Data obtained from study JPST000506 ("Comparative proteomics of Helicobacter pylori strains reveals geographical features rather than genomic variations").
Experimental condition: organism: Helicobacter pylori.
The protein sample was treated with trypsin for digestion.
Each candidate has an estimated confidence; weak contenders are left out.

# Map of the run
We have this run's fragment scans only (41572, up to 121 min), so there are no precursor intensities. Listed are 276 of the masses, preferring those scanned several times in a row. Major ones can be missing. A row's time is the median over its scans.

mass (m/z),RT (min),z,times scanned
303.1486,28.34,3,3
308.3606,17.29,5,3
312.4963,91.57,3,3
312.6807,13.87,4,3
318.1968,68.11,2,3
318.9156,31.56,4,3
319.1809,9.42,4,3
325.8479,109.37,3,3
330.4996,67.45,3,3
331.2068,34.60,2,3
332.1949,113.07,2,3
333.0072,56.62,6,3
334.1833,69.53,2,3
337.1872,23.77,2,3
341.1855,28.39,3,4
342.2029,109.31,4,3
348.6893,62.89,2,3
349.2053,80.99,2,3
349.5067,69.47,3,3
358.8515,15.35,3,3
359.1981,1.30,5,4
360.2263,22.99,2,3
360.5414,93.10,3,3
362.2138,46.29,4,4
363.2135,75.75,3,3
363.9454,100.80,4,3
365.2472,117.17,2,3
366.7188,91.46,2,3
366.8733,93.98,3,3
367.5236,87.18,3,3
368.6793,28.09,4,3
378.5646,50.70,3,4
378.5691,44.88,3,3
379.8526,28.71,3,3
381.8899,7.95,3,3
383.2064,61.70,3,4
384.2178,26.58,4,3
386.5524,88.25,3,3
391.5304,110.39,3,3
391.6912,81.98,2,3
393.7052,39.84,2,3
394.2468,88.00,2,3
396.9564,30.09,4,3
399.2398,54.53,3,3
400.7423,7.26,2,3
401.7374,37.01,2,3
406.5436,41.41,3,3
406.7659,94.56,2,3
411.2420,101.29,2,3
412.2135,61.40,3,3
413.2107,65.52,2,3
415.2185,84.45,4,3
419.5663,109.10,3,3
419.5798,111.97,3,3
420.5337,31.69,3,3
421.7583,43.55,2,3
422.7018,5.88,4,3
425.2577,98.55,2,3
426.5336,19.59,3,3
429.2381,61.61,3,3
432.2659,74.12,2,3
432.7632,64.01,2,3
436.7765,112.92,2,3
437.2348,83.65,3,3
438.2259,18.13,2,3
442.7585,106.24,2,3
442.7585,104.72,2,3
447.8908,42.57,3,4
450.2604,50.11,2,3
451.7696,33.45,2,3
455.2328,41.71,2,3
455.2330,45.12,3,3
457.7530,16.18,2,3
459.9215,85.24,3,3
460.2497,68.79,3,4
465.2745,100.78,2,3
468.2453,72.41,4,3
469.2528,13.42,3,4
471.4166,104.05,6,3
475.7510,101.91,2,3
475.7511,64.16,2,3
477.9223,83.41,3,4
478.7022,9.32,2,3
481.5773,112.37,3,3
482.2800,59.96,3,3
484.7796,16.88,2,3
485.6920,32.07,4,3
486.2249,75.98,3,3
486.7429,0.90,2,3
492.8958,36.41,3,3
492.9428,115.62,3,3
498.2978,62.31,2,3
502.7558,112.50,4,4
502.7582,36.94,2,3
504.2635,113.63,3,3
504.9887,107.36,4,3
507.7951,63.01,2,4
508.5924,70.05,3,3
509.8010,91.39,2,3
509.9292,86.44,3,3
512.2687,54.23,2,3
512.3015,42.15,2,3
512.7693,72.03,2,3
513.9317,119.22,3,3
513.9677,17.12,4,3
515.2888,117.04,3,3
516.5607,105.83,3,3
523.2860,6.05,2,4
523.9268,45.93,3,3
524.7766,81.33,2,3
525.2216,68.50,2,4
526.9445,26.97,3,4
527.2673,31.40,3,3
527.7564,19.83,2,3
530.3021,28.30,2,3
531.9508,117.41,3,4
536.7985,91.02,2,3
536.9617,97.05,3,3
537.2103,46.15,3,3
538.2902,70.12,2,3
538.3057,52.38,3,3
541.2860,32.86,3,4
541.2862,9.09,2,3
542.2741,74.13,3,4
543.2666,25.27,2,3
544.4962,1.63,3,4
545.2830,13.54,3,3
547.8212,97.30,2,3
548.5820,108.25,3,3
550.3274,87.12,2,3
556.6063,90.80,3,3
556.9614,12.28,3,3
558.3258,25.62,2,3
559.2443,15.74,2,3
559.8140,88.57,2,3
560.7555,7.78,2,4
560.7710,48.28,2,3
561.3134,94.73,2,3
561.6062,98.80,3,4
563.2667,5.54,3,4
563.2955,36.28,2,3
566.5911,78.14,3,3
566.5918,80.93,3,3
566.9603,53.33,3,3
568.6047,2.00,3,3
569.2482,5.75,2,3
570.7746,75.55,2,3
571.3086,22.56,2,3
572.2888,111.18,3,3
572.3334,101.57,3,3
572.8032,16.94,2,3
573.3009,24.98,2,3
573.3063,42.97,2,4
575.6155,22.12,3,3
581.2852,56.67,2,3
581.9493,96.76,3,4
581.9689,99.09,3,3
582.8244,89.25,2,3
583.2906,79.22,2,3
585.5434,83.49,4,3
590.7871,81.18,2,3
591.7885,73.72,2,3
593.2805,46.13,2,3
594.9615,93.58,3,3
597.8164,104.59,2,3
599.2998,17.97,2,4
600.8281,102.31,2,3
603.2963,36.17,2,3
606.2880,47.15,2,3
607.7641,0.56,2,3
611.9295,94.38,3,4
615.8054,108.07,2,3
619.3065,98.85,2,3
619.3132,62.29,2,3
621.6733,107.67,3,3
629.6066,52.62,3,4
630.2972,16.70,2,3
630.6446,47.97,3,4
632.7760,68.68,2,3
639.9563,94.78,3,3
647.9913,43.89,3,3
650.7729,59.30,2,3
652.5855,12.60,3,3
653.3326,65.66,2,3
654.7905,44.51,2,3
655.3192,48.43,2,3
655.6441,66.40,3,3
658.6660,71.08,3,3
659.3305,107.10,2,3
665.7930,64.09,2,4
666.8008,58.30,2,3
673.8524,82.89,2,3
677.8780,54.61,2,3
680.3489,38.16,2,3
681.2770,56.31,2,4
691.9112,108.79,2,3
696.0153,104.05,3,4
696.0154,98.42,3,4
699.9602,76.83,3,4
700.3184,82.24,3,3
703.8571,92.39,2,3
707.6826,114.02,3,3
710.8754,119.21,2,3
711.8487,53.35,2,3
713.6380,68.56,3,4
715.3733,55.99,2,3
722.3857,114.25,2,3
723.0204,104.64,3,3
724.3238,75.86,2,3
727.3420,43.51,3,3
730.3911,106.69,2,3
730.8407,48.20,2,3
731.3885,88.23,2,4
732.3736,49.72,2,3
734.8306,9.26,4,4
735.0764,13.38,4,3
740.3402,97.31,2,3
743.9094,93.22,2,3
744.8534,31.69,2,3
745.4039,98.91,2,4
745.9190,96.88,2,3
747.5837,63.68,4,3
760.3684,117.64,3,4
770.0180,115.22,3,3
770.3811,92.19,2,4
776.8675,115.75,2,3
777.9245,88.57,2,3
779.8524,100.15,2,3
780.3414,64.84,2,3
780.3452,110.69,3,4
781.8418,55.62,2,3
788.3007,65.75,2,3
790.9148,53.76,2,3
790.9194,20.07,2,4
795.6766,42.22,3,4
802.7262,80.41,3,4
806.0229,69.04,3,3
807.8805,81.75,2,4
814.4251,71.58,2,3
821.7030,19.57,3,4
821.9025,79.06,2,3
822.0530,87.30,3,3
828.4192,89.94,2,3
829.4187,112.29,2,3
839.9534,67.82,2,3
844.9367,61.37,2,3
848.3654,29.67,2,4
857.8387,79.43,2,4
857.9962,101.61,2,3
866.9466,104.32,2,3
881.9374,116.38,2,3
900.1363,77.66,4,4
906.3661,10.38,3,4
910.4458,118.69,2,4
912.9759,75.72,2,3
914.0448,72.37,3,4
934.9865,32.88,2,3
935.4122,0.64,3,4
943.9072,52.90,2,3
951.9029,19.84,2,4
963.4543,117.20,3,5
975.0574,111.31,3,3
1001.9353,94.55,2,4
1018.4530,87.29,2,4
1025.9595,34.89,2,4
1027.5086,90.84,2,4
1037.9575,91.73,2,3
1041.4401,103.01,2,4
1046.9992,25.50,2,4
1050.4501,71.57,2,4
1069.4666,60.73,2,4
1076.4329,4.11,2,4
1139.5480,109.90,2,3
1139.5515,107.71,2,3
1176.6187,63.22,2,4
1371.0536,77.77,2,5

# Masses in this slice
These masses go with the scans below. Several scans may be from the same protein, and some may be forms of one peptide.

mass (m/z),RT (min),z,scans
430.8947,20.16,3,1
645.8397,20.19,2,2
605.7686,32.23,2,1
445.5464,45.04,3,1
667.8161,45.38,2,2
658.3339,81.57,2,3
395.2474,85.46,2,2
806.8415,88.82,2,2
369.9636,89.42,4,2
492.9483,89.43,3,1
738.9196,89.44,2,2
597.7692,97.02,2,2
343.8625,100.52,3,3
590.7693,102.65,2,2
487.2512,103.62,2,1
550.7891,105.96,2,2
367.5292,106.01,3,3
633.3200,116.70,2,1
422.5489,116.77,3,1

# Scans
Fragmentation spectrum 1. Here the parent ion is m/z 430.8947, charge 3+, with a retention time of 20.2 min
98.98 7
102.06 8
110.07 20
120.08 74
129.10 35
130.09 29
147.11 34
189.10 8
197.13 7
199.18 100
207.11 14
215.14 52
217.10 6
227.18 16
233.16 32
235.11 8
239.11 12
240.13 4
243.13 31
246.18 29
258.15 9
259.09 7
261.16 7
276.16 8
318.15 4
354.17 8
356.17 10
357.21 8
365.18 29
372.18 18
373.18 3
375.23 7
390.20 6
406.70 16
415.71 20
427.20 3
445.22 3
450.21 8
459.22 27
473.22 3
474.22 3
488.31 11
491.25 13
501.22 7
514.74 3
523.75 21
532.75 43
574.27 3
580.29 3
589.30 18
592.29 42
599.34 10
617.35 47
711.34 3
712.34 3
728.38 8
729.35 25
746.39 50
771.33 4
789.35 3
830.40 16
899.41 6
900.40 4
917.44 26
Rank 1: ILFSTHTTNEK
Posterior probability: 99%
Ion assignments:
- imm(E), 102.06
- imm(H), 110.07
- imm(F), 120.08
- y1-H2O, 129.10
- y1-NH3, 130.09
- y1, 147.11
- a2, 199.18
- internal-FS-CO, 207.11
- internal-FS-H2O, 217.10
- b2, 227.18
- internal-LF-CO, 233.16
- internal-FS, 235.11
- internal-TH, 239.11
- y2-H2O, 258.15
- internal-LF, 261.16
- y2, 276.16
- y6-H2O(2+), 356.17
- y6(2+), 365.18
- y3-NH3, 373.18
- y3, 390.20
- y7-H2O(2+), 406.70
- y7(2+), 415.71
- y8-H2O(2+), 450.21
- y8(2+), 459.22
- y4-NH3, 474.22
- y4, 491.25
- y9-H2O(2+), 523.75
- y9(2+), 532.75
- y10-H2O(2+), 580.29
- y10(2+), 589.30
- y5, 592.29
- y6-H2O, 711.34
- y6, 729.35
- y7, 830.40
- y8-NH3, 900.40
- y8, 917.44

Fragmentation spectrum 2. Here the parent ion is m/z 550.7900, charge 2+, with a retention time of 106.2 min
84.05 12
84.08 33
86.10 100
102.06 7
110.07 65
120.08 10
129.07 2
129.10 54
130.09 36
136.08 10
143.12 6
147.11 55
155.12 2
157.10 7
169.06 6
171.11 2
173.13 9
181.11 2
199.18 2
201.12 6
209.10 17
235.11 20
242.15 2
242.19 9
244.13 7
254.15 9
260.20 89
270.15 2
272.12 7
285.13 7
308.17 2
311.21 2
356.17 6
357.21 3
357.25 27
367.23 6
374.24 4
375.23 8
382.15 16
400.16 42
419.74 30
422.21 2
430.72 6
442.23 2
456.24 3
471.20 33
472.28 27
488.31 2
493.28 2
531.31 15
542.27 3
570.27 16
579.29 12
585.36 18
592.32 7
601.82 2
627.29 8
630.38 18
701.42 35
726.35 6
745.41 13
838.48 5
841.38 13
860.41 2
Rank 1: DFHAVGVDLK
Posterior probability: 99%
Ion assignments:
- imm(K-NH3), 84.08
- imm(L/I), 86.10
- imm(H), 110.07
- imm(F), 120.08
- y1-H2O, 129.10
- y1-NH3, 130.09
- internal-AV-CO, 143.12
- y1, 147.11
- internal-VG, 157.10
- internal-AV, 171.11
- internal-HA-CO, 181.11
- internal-HA, 209.10
- a2, 235.11
- y2-H2O, 242.19
- y2, 260.20
- internal-GVD, 272.12
- internal-FH, 285.13
- internal-HAV, 308.17
- internal-FHA, 356.17
- y3-H2O, 357.21
- y3, 375.23
- b3-H2O, 382.15
- b3, 400.16
- y8(2+), 419.74
- b4, 471.20
- y9(2+), 493.28
- y5, 531.31
- precursor-NH3(2+), 542.27
- b5, 570.27
- b6, 627.29
- y6, 630.38
- y7, 701.42
- b7, 726.35
- y8, 838.48
- b8, 841.38

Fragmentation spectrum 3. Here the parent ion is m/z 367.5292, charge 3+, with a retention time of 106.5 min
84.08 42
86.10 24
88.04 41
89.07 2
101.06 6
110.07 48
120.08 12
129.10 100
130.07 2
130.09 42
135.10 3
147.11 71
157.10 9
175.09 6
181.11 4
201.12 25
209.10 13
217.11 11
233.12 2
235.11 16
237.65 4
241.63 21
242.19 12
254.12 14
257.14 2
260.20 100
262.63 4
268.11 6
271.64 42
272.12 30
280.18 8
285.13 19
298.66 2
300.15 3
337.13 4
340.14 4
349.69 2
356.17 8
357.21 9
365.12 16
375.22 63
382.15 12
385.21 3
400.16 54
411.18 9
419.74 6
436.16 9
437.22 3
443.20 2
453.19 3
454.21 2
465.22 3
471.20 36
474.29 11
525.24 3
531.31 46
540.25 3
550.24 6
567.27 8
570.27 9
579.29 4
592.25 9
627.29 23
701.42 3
Same neutral mass as scan 2, in a different charge state and at about the same time. Recurring here: scan 2's b5, b6, y1, y2, y3, y5, y7 and y8(2+).
Rank 1: DFHAVGVDLK
Posterior probability: 99%
Ion assignments:
- imm(K-NH3), 84.08
- imm(L/I), 86.10
- a1, 88.04
- imm(H), 110.07
- imm(F), 120.08
- y1-H2O, 129.10
- y1-NH3, 130.09
- y1, 147.11
- internal-VG, 157.10
- internal-HA-CO, 181.11
- internal-HA, 209.10
- a2, 235.11
- y4(2+), 237.65
- y2-H2O, 242.19
- internal-FH-CO, 257.14
- y2, 260.20
- internal-FH, 285.13
- internal-FHA, 356.17
- y3-H2O, 357.21
- y3, 375.22
- b3-H2O, 382.15
- internal-GVDL, 385.21
- b3, 400.16
- y8(2+), 419.74
- a4, 443.20
- b4-H2O, 453.19
- b4, 471.20
- y4, 474.29
- y5, 531.31
- b5, 570.27
- b6, 627.29
- y7, 701.42

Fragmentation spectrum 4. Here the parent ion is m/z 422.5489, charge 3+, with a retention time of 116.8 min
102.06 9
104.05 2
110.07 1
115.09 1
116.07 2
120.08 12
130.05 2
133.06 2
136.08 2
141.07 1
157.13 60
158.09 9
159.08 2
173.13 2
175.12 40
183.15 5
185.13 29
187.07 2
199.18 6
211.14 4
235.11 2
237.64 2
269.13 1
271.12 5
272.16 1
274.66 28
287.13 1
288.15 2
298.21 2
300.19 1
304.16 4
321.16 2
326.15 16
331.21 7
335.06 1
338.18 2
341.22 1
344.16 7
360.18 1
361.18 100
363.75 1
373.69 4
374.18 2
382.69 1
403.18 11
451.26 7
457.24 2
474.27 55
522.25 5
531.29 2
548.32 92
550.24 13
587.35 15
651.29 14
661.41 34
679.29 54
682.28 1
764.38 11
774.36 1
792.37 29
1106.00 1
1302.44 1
Rank 1: MRDFELIGER
Posterior probability: 99%
Ion assignments:
- imm(E), 102.06
- imm(M), 104.05
- imm(F), 120.08
- y1-NH3, 158.09
- internal-GE-CO, 159.08
- y1, 175.12
- internal-GE, 187.07
- y4(2+), 237.64
- b2-NH3, 271.12
- y2-NH3, 287.13
- b2, 288.15
- y2, 304.16
- y3-NH3, 344.16
- y3, 361.18
- b3, 403.18
- y4-NH3, 457.24
- y4, 474.27
- a4, 522.25
- b4, 550.24
- y5, 587.35
- a5, 651.29
- b5, 679.29
- a6, 764.38
- b6-H2O, 774.36
- b6, 792.37

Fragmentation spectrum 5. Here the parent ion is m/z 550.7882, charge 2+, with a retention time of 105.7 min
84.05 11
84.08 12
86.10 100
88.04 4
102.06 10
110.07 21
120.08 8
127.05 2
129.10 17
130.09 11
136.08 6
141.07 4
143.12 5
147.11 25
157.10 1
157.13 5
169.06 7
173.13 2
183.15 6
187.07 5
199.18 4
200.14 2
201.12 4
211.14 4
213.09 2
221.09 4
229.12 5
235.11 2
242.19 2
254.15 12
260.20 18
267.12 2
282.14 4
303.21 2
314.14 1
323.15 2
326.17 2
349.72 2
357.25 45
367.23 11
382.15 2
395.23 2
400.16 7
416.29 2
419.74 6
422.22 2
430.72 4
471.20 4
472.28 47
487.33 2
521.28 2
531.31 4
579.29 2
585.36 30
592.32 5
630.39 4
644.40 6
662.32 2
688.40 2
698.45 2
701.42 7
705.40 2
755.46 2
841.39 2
The same precursor as scan 2. Shared peaks include that scan's b4, b8, y1, y2, y5, y6, y7 and y8(2+).
Rank 1: DFHAVGVDLK
Posterior probability: 99%
Ion assignments:
- imm(K-NH3), 84.08
- imm(L/I), 86.10
- a1, 88.04
- imm(H), 110.07
- imm(F), 120.08
- y1-H2O, 129.10
- y1-NH3, 130.09
- y1, 147.11
- internal-VG, 157.10
- internal-DL-CO, 201.12
- internal-DL, 229.12
- a2, 235.11
- y2-H2O, 242.19
- y2, 260.20
- b3-H2O, 382.15
- b3, 400.16
- y8(2+), 419.74
- b4, 471.20
- y5, 531.31
- y6, 630.39
- y7, 701.42
- b8, 841.39

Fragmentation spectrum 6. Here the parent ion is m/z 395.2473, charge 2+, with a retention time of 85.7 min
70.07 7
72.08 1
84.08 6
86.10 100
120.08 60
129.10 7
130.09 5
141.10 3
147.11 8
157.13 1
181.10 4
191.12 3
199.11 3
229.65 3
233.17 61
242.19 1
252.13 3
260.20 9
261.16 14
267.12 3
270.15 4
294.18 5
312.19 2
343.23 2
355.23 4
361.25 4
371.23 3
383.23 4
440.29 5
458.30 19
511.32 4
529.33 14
Rank 1: LFAPTLK
Posterior probability: 90%
Alternative assignments: LFAPTIK [5%]
Ion assignments, assuming the first:
- imm(P), 70.07
- imm(K-NH3), 84.08
- imm(L/I), 86.10
- imm(F), 120.08
- y1-H2O, 129.10
- y1-NH3, 130.09
- y1, 147.11
- internal-PT-H2O, 181.10
- internal-PT, 199.11
- y4(2+), 229.65
- a2, 233.17
- y2-H2O, 242.19
- internal-APT-H2O, 252.13
- y2, 260.20
- b2, 261.16
- internal-APT, 270.15
- internal-PTL-H2O, 294.18
- internal-PTL, 312.19
- y3-H2O, 343.23
- y3, 361.25
- internal-APTL, 383.23
- y4-H2O, 440.29
- y4, 458.30
- y5-H2O, 511.32
- y5, 529.33

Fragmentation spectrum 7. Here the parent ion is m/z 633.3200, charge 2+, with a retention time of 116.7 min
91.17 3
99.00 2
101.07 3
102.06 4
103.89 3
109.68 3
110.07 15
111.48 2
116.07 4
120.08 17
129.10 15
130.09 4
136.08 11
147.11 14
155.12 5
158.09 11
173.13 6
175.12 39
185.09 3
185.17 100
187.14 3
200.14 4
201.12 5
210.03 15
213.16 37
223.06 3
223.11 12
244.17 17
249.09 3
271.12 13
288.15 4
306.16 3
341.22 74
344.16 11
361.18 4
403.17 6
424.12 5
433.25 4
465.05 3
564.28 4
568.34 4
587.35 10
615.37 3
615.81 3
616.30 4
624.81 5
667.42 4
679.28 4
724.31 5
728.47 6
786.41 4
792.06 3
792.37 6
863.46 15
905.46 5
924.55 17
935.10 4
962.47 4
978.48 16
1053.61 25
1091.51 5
Same neutral mass as scan 4, in a different charge state and at about the same time. Shared peaks include that scan's b2, b3, b5, b6, y1, y3 and y5.
Rank 1: MRDFELIGER
Posterior probability: 99%
Ion assignments:
- imm(E), 102.06
- imm(F), 120.08
- y1-NH3, 158.09
- y1, 175.12
- b2-NH3, 271.12
- b2, 288.15
- y3-NH3, 344.16
- y3, 361.18
- b3, 403.17
- y5, 587.35
- precursor-NH3(2+), 624.81
- b5, 679.28
- b6, 792.37
- y7, 863.46
- b7, 905.46
- b8, 962.47
- y8, 978.48
- b9, 1091.51
Apparently also in the isolation window: IVEGSLVNIPPK, charge 2, m/z 633.38; its peaks: y1 147.11, b2 213.16, y2 244.17, y3 341.22, y5 568.34, y6 667.42, y9 924.55

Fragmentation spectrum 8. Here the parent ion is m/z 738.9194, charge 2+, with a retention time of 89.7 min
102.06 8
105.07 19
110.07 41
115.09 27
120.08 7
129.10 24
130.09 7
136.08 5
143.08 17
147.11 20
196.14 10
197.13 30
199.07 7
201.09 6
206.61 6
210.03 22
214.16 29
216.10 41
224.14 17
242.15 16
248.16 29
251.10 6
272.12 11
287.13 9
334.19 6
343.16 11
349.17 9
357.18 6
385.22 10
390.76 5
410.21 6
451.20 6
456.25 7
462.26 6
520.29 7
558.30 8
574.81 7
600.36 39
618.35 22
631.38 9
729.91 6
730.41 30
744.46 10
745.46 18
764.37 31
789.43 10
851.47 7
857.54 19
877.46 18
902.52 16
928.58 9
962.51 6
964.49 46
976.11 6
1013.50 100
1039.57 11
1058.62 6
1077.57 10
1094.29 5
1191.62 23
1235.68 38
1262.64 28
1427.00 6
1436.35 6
Rank 1: QLPVHLYQIHTK
Posterior probability: 99%
Ion assignments:
- imm(H), 110.07
- y1-H2O, 129.10
- y1-NH3, 130.09
- imm(Y), 136.08
- y1, 147.11
- a2, 214.16
- b2-H2O, 224.14
- b2, 242.15
- y2, 248.16
- internal-PVH, 334.19
- y3, 385.22
- y8(2+), 520.29
- b5-NH3, 558.30
- y10(2+), 618.35
- precursor-H2O(2+), 729.91
- precursor-NH3(2+), 730.41
- y6, 789.43
- b7, 851.47
- y7, 902.52
- b8-NH3, 962.51
- y8, 1039.57
- y10, 1235.68
Apparently also in the isolation window: SQANLSISQSLSDK, charge 2, m/z 739.38; its peaks: b2 216.10, b3 287.13, y3 349.17, y7 764.37, y8 877.46, y9 964.49, y10 1077.57, y11 1191.62

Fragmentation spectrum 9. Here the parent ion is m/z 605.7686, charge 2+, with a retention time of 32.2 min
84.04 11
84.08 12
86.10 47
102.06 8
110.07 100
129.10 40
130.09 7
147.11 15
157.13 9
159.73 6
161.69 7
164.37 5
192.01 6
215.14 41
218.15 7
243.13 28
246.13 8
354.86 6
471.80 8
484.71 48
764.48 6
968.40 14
Rank 1: IEPDDM(ox)EFAK
Posterior probability: 90%
Ion assignments:
- imm(E-H2O), 84.04
- imm(K-NH3), 84.08
- imm(L/I), 86.10
- imm(E), 102.06
- y1-H2O, 129.10
- y1-NH3, 130.09
- y1, 147.11
- a2, 215.14
- y2, 218.15
- b2, 243.13
- y8(2+), 484.71
- y8, 968.40

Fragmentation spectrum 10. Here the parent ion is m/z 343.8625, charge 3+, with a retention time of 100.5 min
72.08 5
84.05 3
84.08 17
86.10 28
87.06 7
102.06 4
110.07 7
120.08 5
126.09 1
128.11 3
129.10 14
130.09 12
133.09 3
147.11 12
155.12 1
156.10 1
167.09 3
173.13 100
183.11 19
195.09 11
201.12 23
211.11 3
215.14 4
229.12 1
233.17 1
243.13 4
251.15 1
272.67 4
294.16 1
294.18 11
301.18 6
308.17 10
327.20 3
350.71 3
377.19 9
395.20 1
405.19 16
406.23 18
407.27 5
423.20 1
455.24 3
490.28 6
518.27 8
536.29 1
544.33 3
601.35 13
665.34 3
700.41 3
Rank 1: SLEVGHIFK
Posterior probability: 99%
Ion assignments:
- imm(V), 72.08
- imm(E-H2O), 84.05
- imm(K-NH3), 84.08
- imm(L/I), 86.10
- imm(E), 102.06
- imm(H), 110.07
- imm(F), 120.08
- y1-H2O, 129.10
- y1-NH3, 130.09
- y1, 147.11
- internal-GH-CO, 167.09
- a2, 173.13
- b2-H2O, 183.11
- internal-GH, 195.09
- b2, 201.12
- internal-EV-H2O, 211.11
- internal-LE-CO, 215.14
- internal-EV, 229.12
- internal-LE, 243.13
- internal-HI, 251.15
- y4(2+), 272.67
- internal-VGH, 294.16
- y2, 294.18
- y5(2+), 301.18
- internal-GHI, 308.17
- y6(2+), 350.71
- y7-H2O(2+), 406.23
- y3, 407.27
- internal-EVGH, 423.20
- internal-GHIF, 455.24
- y4, 544.33
- y5, 601.35
- y6, 700.41

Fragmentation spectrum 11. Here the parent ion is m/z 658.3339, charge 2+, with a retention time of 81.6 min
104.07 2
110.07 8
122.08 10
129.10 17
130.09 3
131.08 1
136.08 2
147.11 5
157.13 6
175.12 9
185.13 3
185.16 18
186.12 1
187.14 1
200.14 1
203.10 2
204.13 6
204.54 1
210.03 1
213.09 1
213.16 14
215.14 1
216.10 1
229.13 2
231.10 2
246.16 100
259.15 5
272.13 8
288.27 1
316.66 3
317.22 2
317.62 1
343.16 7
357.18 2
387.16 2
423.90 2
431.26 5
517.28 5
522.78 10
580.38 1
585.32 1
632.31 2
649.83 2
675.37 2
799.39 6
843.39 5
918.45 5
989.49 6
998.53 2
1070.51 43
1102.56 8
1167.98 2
Rank 1: GVDALLDDRDAR
Posterior probability: 99%
Ion assignments:
- a2, 129.10
- internal-AL-CO, 157.13
- y1, 175.12
- internal-AL, 185.13
- y2-NH3, 229.13
- y2, 246.16
- b3, 272.13
- b4, 343.16
- internal-DDR, 387.16
- y4, 517.28
- y9(2+), 522.78
- y5, 632.31
- b8, 799.39
- y7-NH3, 843.39
- b10, 1070.51

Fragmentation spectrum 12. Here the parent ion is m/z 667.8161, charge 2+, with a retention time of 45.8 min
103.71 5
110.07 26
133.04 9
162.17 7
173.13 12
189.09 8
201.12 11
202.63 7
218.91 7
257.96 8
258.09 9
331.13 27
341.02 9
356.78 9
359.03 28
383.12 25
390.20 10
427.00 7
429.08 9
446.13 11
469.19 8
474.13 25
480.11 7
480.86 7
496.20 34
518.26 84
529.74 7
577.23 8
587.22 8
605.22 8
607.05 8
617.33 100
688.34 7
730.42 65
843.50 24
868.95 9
Rank 1: ESDC(cam)LIVGANEK
Posterior probability: 90%
Ion assignments:
- imm(C(cam)), 133.04
- a2, 189.09
- y3, 390.20
- b4-H2O, 474.13
- y5, 518.26
- b5-H2O, 587.22
- b5, 605.22
- y6, 617.33
- y7, 730.42
- y8, 843.50

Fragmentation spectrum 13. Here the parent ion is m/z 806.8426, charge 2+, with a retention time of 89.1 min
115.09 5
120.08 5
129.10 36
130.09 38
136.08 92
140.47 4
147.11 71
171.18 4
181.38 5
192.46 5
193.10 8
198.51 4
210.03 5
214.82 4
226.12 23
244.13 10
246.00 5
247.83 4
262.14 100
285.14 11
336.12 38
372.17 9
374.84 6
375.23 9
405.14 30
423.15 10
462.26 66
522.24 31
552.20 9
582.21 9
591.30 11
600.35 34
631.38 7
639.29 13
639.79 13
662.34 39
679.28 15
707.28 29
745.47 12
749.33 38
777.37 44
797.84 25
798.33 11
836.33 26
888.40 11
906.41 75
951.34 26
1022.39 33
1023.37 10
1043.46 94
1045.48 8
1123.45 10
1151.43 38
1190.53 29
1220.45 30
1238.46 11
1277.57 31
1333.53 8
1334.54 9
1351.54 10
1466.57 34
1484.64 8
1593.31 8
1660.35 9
Rank 1: DGYSFHEDAESLDK
Posterior probability: 99%
Ion assignments:
- imm(F), 120.08
- y1-H2O, 129.10
- y1-NH3, 130.09
- imm(Y), 136.08
- y1, 147.11
- y2-H2O, 244.13
- y2, 262.14
- internal-FH, 285.14
- b3, 336.12
- internal-SFH, 372.17
- y3, 375.23
- b4-H2O, 405.14
- b4, 423.15
- y4, 462.26
- y9(2+), 522.24
- b5-H2O, 552.20
- y5, 591.30
- y11(2+), 639.29
- y11(2+) 13C, 639.79
- y6, 662.34
- a6, 679.28
- b6, 707.28
- y13(2+), 749.33
- y7, 777.37
- precursor-H2O(2+), 797.84
- precursor-NH3(2+), 798.33
- b7, 836.33
- y8-H2O, 888.40
- y8, 906.41
- b8, 951.34
- b9, 1022.39
- y9, 1043.46
- b10, 1151.43
- y10, 1190.53
- b11-H2O, 1220.45
- b11, 1238.46
- y11, 1277.57
- b12-H2O, 1333.53
- b12-H2O 13C, 1334.54
- b12, 1351.54
- b13, 1466.57

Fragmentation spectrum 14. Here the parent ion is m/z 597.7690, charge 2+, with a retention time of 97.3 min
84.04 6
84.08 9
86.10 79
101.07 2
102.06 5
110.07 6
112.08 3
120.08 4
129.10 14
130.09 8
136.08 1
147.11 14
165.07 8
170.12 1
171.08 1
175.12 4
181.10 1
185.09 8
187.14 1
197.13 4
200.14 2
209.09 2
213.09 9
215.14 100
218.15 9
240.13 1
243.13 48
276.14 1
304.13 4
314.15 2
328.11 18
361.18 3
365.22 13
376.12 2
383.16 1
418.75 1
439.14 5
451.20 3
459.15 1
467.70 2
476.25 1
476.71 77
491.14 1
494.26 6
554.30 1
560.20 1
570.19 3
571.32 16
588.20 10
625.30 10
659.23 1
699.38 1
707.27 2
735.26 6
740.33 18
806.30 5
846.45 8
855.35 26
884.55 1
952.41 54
Relative to scan 9, the neutral mass is about 16.00 Da lighter. Shared peaks include scan 9's b2, y1 and y2. Shifted by that mass, divided by the ion's charge: scan 9's y8 to 952.41, y8(2+) to 476.71.
Rank 1: IEPDDMEFAK
Posterior probability: 99%
Ion assignments:
- imm(E-H2O), 84.04
- imm(K-NH3), 84.08
- imm(L/I), 86.10
- imm(E), 102.06
- imm(F), 120.08
- y1-H2O, 129.10
- y1-NH3, 130.09
- y1, 147.11
- internal-PD-CO, 185.09
- y2-H2O, 200.14
- internal-PD, 213.09
- a2, 215.14
- y2, 218.15
- b2, 243.13
- internal-PDD, 328.11
- y3, 365.22
- internal-DME, 376.12
- internal-PDDM, 459.15
- y8-H2O(2+), 467.70
- y4-H2O, 476.25
- y8(2+), 476.71
- y4, 494.26
- internal-PDDME, 588.20
- y5, 625.30
- internal-PDDMEF, 735.26
- y6, 740.33
- y7, 855.35
- y8, 952.41

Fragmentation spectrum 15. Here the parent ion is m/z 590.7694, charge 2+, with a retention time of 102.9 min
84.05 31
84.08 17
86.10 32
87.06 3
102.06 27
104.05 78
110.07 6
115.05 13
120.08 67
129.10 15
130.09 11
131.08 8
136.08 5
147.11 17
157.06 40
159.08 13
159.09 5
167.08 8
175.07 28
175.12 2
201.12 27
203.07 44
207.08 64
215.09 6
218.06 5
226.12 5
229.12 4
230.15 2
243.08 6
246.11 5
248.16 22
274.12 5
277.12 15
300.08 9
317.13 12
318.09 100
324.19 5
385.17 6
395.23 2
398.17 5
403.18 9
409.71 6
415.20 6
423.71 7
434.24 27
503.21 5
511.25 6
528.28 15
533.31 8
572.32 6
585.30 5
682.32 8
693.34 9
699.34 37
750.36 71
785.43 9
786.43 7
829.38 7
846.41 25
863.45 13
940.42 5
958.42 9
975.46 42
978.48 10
Rank 1: SDDLGC(cam)VWTK
Posterior probability: 99%
Ion assignments:
- imm(K-NH3), 84.08
- imm(L/I), 86.10
- y1-H2O, 129.10
- y1-NH3, 130.09
- y1, 147.11
- imm(W), 159.09
- a2, 175.07
- b2, 203.07
- y2-H2O, 230.15
- y2, 248.16
- b3-H2O, 300.08
- internal-GC(cam)V, 317.13
- b3, 318.09
- y7-NH3(2+), 423.71
- y3, 434.24
- internal-GC(cam)VW, 503.21
- y4, 533.31
- y5, 693.34
- y6, 750.36
- y7-NH3, 846.41
- y7, 863.45
- y8, 978.48

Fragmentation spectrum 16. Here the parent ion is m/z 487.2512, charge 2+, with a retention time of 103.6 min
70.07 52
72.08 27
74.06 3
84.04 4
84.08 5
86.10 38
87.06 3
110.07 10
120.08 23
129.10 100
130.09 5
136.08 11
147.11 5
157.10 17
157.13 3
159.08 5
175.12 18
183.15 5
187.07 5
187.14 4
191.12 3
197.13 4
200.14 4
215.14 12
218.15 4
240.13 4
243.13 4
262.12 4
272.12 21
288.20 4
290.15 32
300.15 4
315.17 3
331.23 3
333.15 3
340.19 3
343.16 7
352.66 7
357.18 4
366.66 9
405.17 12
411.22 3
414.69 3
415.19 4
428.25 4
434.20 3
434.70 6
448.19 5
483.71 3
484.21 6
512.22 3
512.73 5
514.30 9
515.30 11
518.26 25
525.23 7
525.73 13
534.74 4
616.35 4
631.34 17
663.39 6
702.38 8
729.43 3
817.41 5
Relative to scan 11, this peptide measures about 342.17 Da lighter. The peaks in common include that scan's b3, b4 and y1. Shifted by that mass: that scan's y5 to 290.15 (y2 here).
Rank 1: GVDALLDDR
Posterior probability: 99%
Ion assignments:
- imm(V), 72.08
- imm(L/I), 86.10
- a2, 129.10
- b2, 157.10
- internal-DA-CO, 159.08
- y1, 175.12
- internal-DA, 187.07
- b3, 272.12
- y2, 290.15
- internal-DAL, 300.15
- a4, 315.17
- b4, 343.16
- y3, 405.17
- y4, 518.26
- y5, 631.34
- y6, 702.38
- y7, 817.41

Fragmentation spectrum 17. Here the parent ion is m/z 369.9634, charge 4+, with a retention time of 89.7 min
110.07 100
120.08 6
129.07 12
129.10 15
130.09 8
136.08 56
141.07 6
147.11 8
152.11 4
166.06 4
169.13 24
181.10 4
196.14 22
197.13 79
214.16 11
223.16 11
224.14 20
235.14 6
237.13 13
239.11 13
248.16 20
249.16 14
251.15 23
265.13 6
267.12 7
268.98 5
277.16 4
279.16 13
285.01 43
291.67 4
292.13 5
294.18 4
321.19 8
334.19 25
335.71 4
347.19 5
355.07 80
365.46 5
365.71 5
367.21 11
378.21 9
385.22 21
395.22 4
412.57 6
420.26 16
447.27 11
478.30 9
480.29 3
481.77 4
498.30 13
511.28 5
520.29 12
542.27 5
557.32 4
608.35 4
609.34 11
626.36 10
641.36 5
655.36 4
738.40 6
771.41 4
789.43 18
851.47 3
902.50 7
Same neutral mass as scan 8, in a different charge state and at about the same time. Shared peaks include that scan's b7, y1, y2, y3, y6, y7 and y8(2+).
Rank 1: QLPVHLYQIHTK
Posterior probability: 99%
Ion assignments:
- imm(H), 110.07
- y1-H2O, 129.10
- y1-NH3, 130.09
- imm(Y), 136.08
- y1, 147.11
- internal-PV-CO, 169.13
- internal-PV, 197.13
- a2, 214.16
- internal-HL-CO, 223.16
- b2-H2O, 224.14
- internal-VH, 237.13
- internal-HT, 239.11
- y2, 248.16
- internal-LY-CO, 249.16
- internal-HL, 251.15
- internal-LY, 277.16
- b5-H2O(2+), 279.16
- internal-YQ, 292.13
- b3-H2O, 321.19
- internal-PVH, 334.19
- b6-H2O(2+), 335.71
- y8(3+), 347.19
- precursor-H2O(4+), 365.46
- precursor-NH3(4+), 365.71
- y3-H2O, 367.21
- y3, 385.22
- y6(2+), 395.22
- y10(3+), 412.57
- b4-H2O, 420.26
- internal-LPVH, 447.27
- y4-H2O, 480.29
- y4, 498.30
- y8-H2O(2+), 511.28
- y8(2+), 520.29
- internal-HLYQ, 542.27
- b5-H2O, 557.32
- y5-H2O, 608.35
- y5-NH3, 609.34
- y5, 626.36
- internal-PVHLYQ, 738.40
- y6-H2O, 771.41
- y6, 789.43
- b7, 851.47
- y7, 902.50

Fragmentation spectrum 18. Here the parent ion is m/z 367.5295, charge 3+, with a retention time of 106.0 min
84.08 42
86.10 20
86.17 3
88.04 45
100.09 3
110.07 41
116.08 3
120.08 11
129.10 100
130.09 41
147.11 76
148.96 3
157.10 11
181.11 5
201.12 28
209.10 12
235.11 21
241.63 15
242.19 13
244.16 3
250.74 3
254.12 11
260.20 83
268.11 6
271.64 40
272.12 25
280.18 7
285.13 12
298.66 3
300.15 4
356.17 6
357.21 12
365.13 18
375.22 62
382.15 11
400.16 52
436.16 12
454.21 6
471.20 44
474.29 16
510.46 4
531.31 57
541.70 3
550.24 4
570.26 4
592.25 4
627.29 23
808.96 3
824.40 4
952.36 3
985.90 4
The same precursor as scan 3. Recurring here: scan 3's b4, b5, b6, y1, y2, y3, y4 and y5.
Rank 1: DFHAVGVDLK
Posterior probability: 99%
Ion assignments:
- imm(K-NH3), 84.08
- imm(L/I), 86.10
- a1, 88.04
- imm(H), 110.07
- imm(F), 120.08
- y1-H2O, 129.10
- y1-NH3, 130.09
- y1, 147.11
- internal-VG, 157.10
- internal-HA-CO, 181.11
- internal-HA, 209.10
- a2, 235.11
- y2-H2O, 242.19
- y2, 260.20
- internal-GVD, 272.12
- internal-FH, 285.13
- internal-FHA, 356.17
- y3-H2O, 357.21
- y3, 375.22
- b3-H2O, 382.15
- b3, 400.16
- b4, 471.20
- y4, 474.29
- y5, 531.31
- b5, 570.26
- b6, 627.29

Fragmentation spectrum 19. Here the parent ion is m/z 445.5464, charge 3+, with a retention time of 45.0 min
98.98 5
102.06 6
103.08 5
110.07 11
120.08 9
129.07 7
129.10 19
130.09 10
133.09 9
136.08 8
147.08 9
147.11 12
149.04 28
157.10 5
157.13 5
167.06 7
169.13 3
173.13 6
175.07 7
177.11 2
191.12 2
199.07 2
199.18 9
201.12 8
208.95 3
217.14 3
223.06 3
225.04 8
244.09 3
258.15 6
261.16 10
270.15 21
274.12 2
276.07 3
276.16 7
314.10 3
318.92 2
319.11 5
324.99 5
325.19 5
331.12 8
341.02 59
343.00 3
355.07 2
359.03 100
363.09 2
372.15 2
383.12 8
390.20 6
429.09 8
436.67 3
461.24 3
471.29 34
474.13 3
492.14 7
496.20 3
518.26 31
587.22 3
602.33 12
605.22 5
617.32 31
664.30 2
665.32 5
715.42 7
Same neutral mass as scan 12, at another charge. Shared peaks include scan 12's b5, y3, y5 and y6.
Rank 1: ESDC(cam)LIVGANEK
Posterior probability: 99%
Ion assignments:
- a1, 102.06
- y1-H2O, 129.10
- y1-NH3, 130.09
- y1, 147.11
- b2-H2O, 199.07
- y2-H2O, 258.15
- y2, 276.16
- b3-H2O, 314.10
- internal-GANE, 372.15
- y3, 390.20
- y4, 461.24
- b4-H2O, 474.13
- b4, 492.14
- y5, 518.26
- b5-H2O, 587.22
- b5, 605.22
- y6, 617.32

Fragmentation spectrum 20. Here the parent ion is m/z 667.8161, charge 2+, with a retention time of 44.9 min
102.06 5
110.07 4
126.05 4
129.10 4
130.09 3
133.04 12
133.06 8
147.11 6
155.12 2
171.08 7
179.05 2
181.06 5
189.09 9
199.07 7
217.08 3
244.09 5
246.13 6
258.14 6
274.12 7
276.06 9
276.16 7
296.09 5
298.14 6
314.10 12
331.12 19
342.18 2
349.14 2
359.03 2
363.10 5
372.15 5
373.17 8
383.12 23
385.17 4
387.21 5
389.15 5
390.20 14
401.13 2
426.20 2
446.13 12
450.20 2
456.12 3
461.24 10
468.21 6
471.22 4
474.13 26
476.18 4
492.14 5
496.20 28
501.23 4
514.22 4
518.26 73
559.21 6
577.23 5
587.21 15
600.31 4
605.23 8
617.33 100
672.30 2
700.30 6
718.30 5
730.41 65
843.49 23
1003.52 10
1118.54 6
Same precursor as scan 12. Shared peaks include that scan's b5, y3, y5, y6, y7 and y8.
Rank 1: ESDC(cam)LIVGANEK
Posterior probability: 99%
Ion assignments:
- a1, 102.06
- y1-H2O, 129.10
- y1-NH3, 130.09
- imm(C(cam)), 133.04
- y1, 147.11
- a2, 189.09
- b2-H2O, 199.07
- b2, 217.08
- internal-NE, 244.09
- internal-C(cam)L-CO, 246.13
- y2-H2O, 258.14
- internal-C(cam)L, 274.12
- internal-DC(cam), 276.06
- y2, 276.16
- b3-H2O, 314.10
- internal-VGAN, 342.18
- internal-SDC(cam), 363.10
- internal-GANE, 372.15
- y3-NH3, 373.17
- internal-C(cam)LI, 387.21
- internal-DC(cam)L, 389.15
- y3, 390.20
- y4, 461.24
- b4-H2O, 474.13
- internal-SDC(cam)L, 476.18
- b4, 492.14
- y5-NH3, 501.23
- y5, 518.26
- a5, 577.23
- b5-H2O, 587.21
- b5, 605.23
- y6, 617.33
- b6-H2O, 700.30
- b6, 718.30
- y7, 730.41
- y8, 843.49
- y9, 1003.52
- y10, 1118.54

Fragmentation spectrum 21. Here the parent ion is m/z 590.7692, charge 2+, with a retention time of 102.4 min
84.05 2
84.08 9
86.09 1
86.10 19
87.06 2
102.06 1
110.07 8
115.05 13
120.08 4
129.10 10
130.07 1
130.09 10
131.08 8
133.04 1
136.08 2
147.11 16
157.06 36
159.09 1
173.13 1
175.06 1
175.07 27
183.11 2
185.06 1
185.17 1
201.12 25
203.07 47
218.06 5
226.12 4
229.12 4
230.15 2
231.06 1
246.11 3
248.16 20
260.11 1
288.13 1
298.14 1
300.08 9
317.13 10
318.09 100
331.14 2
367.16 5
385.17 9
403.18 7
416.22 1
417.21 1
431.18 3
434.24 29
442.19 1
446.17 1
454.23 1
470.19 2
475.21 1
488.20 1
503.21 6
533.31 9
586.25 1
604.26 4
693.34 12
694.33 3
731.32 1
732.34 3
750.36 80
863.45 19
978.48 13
Same precursor as scan 15. Recurring here: that scan's y1, y2, y3, y4, y5, y6, y7 and y8.
Rank 1: SDDLGC(cam)VWTK
Posterior probability: 99%
Ion assignments:
- imm(K-NH3), 84.08
- imm(L/I), 86.10
- y1-H2O, 129.10
- y1-NH3, 130.09
- imm(C(cam)), 133.04
- y1, 147.11
- imm(W), 159.09
- a2, 175.07
- b2-H2O, 185.06
- internal-DL-CO, 201.12
- b2, 203.07
- internal-GC(cam), 218.06
- internal-DL, 229.12
- y2-H2O, 230.15
- internal-DD, 231.06
- y2, 248.16
- internal-C(cam)V, 260.11
- internal-WT, 288.13
- b3-H2O, 300.08
- internal-GC(cam)V, 317.13
- b3, 318.09
- internal-LGC(cam), 331.14
- a4, 403.18
- y3-NH3, 417.21
- b4, 431.18
- y3, 434.24
- internal-DLGC(cam), 446.17
- b5-H2O, 470.19
- b5, 488.20
- internal-GC(cam)VW, 503.21
- y4, 533.31
- y5, 693.34
- y6-H2O, 732.34
- y6, 750.36
- y7, 863.45
- y8, 978.48

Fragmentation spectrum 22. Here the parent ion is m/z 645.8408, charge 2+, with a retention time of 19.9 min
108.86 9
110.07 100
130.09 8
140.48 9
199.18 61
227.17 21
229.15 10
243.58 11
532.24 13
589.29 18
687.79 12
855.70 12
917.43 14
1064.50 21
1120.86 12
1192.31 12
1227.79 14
The same neutral mass as scan 1, in a different charge state and at about the same time. The peaks in common include scan 1's b2, y8 and y10(2+).
Rank 1: ILFSTHTTNEK
Posterior probability: 90%
Ion assignments:
- imm(H), 110.07
- y1-NH3, 130.09
- a2, 199.18
- b2, 227.17
- y10(2+), 589.29
- y8, 917.43
- y9, 1064.50

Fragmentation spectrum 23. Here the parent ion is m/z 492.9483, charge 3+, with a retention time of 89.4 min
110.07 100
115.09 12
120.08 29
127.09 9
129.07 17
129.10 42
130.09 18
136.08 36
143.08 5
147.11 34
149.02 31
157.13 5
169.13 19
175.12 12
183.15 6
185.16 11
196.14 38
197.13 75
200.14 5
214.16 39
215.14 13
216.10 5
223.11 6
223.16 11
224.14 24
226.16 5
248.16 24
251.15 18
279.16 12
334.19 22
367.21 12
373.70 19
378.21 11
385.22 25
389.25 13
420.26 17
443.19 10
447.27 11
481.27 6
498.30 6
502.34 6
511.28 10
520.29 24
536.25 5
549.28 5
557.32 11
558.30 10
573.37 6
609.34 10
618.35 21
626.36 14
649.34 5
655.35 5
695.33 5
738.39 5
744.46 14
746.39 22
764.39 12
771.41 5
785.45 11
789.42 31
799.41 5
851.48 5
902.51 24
Same neutral mass as scan 8, in a different charge state and at about the same time. Recurring here: scan 8's b7, y1, y2, y3, y6, y7, y8(2+) and y10(2+).
Rank 1: QLPVHLYQIHTK
Posterior probability: 99%
Ion assignments:
- imm(H), 110.07
- y1-H2O, 129.10
- y1-NH3, 130.09
- imm(Y), 136.08
- y1, 147.11
- internal-PV-CO, 169.13
- internal-PV, 197.13
- a2, 214.16
- internal-HL-CO, 223.16
- b2-H2O, 224.14
- y2, 248.16
- internal-HL, 251.15
- b5-H2O(2+), 279.16
- internal-PVH, 334.19
- y3-H2O, 367.21
- y3, 385.22
- b4-H2O, 420.26
- internal-LPVH, 447.27
- y4, 498.30
- y8-H2O(2+), 511.28
- y8(2+), 520.29
- b5-H2O, 557.32
- b5-NH3, 558.30
- y5-NH3, 609.34
- y10(2+), 618.35
- y5, 626.36
- internal-PVHLYQ, 738.39
- y6-H2O, 771.41
- y6, 789.42
- b7, 851.48
- y7, 902.51

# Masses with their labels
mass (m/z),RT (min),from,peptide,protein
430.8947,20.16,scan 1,ILFSTHTTNEK,hom
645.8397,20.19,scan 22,ILFSTHTTNEK,hom
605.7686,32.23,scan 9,IEPDDM(ox)EFAK,hom
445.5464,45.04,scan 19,ESDC(cam)LIVGANEK,a variant or close relative of proS
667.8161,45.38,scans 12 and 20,ESDC(cam)LIVGANEK,a variant or close relative of proS
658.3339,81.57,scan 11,GVDALLDDRDAR,proS
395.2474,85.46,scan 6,LFAPTLK,proS
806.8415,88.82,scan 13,DGYSFHEDAESLDK,proS
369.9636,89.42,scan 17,QLPVHLYQIHTK,proS
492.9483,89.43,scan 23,QLPVHLYQIHTK,proS
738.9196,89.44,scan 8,QLPVHLYQIHTK,proS
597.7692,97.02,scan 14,IEPDDMEFAK,hom
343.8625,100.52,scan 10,SLEVGHIFK,proS
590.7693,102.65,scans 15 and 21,SDDLGC(cam)VWTK,proS
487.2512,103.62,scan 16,GVDALLDDR,proS
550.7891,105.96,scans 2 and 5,DFHAVGVDLK,proS
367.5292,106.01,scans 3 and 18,DFHAVGVDLK,proS
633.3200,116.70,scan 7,MRDFELIGER,proS
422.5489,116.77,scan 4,MRDFELIGER,proS

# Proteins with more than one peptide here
- Scans 1, 9, 14 and 22: 2 peptides of Homoserine dehydrogenase (hom, Q9ZL20). These scans cover residues 227-236 and 385-395 of its 421 residues.
- Scans 2, 3, 4, 5, 6, 7, 8, 10, 11, 12, 13, 15, 16, 17, 18, 19, 20, 21 and 23: 10 peptides of Proline--tRNA ligase (proS, P56124) or of its close relatives.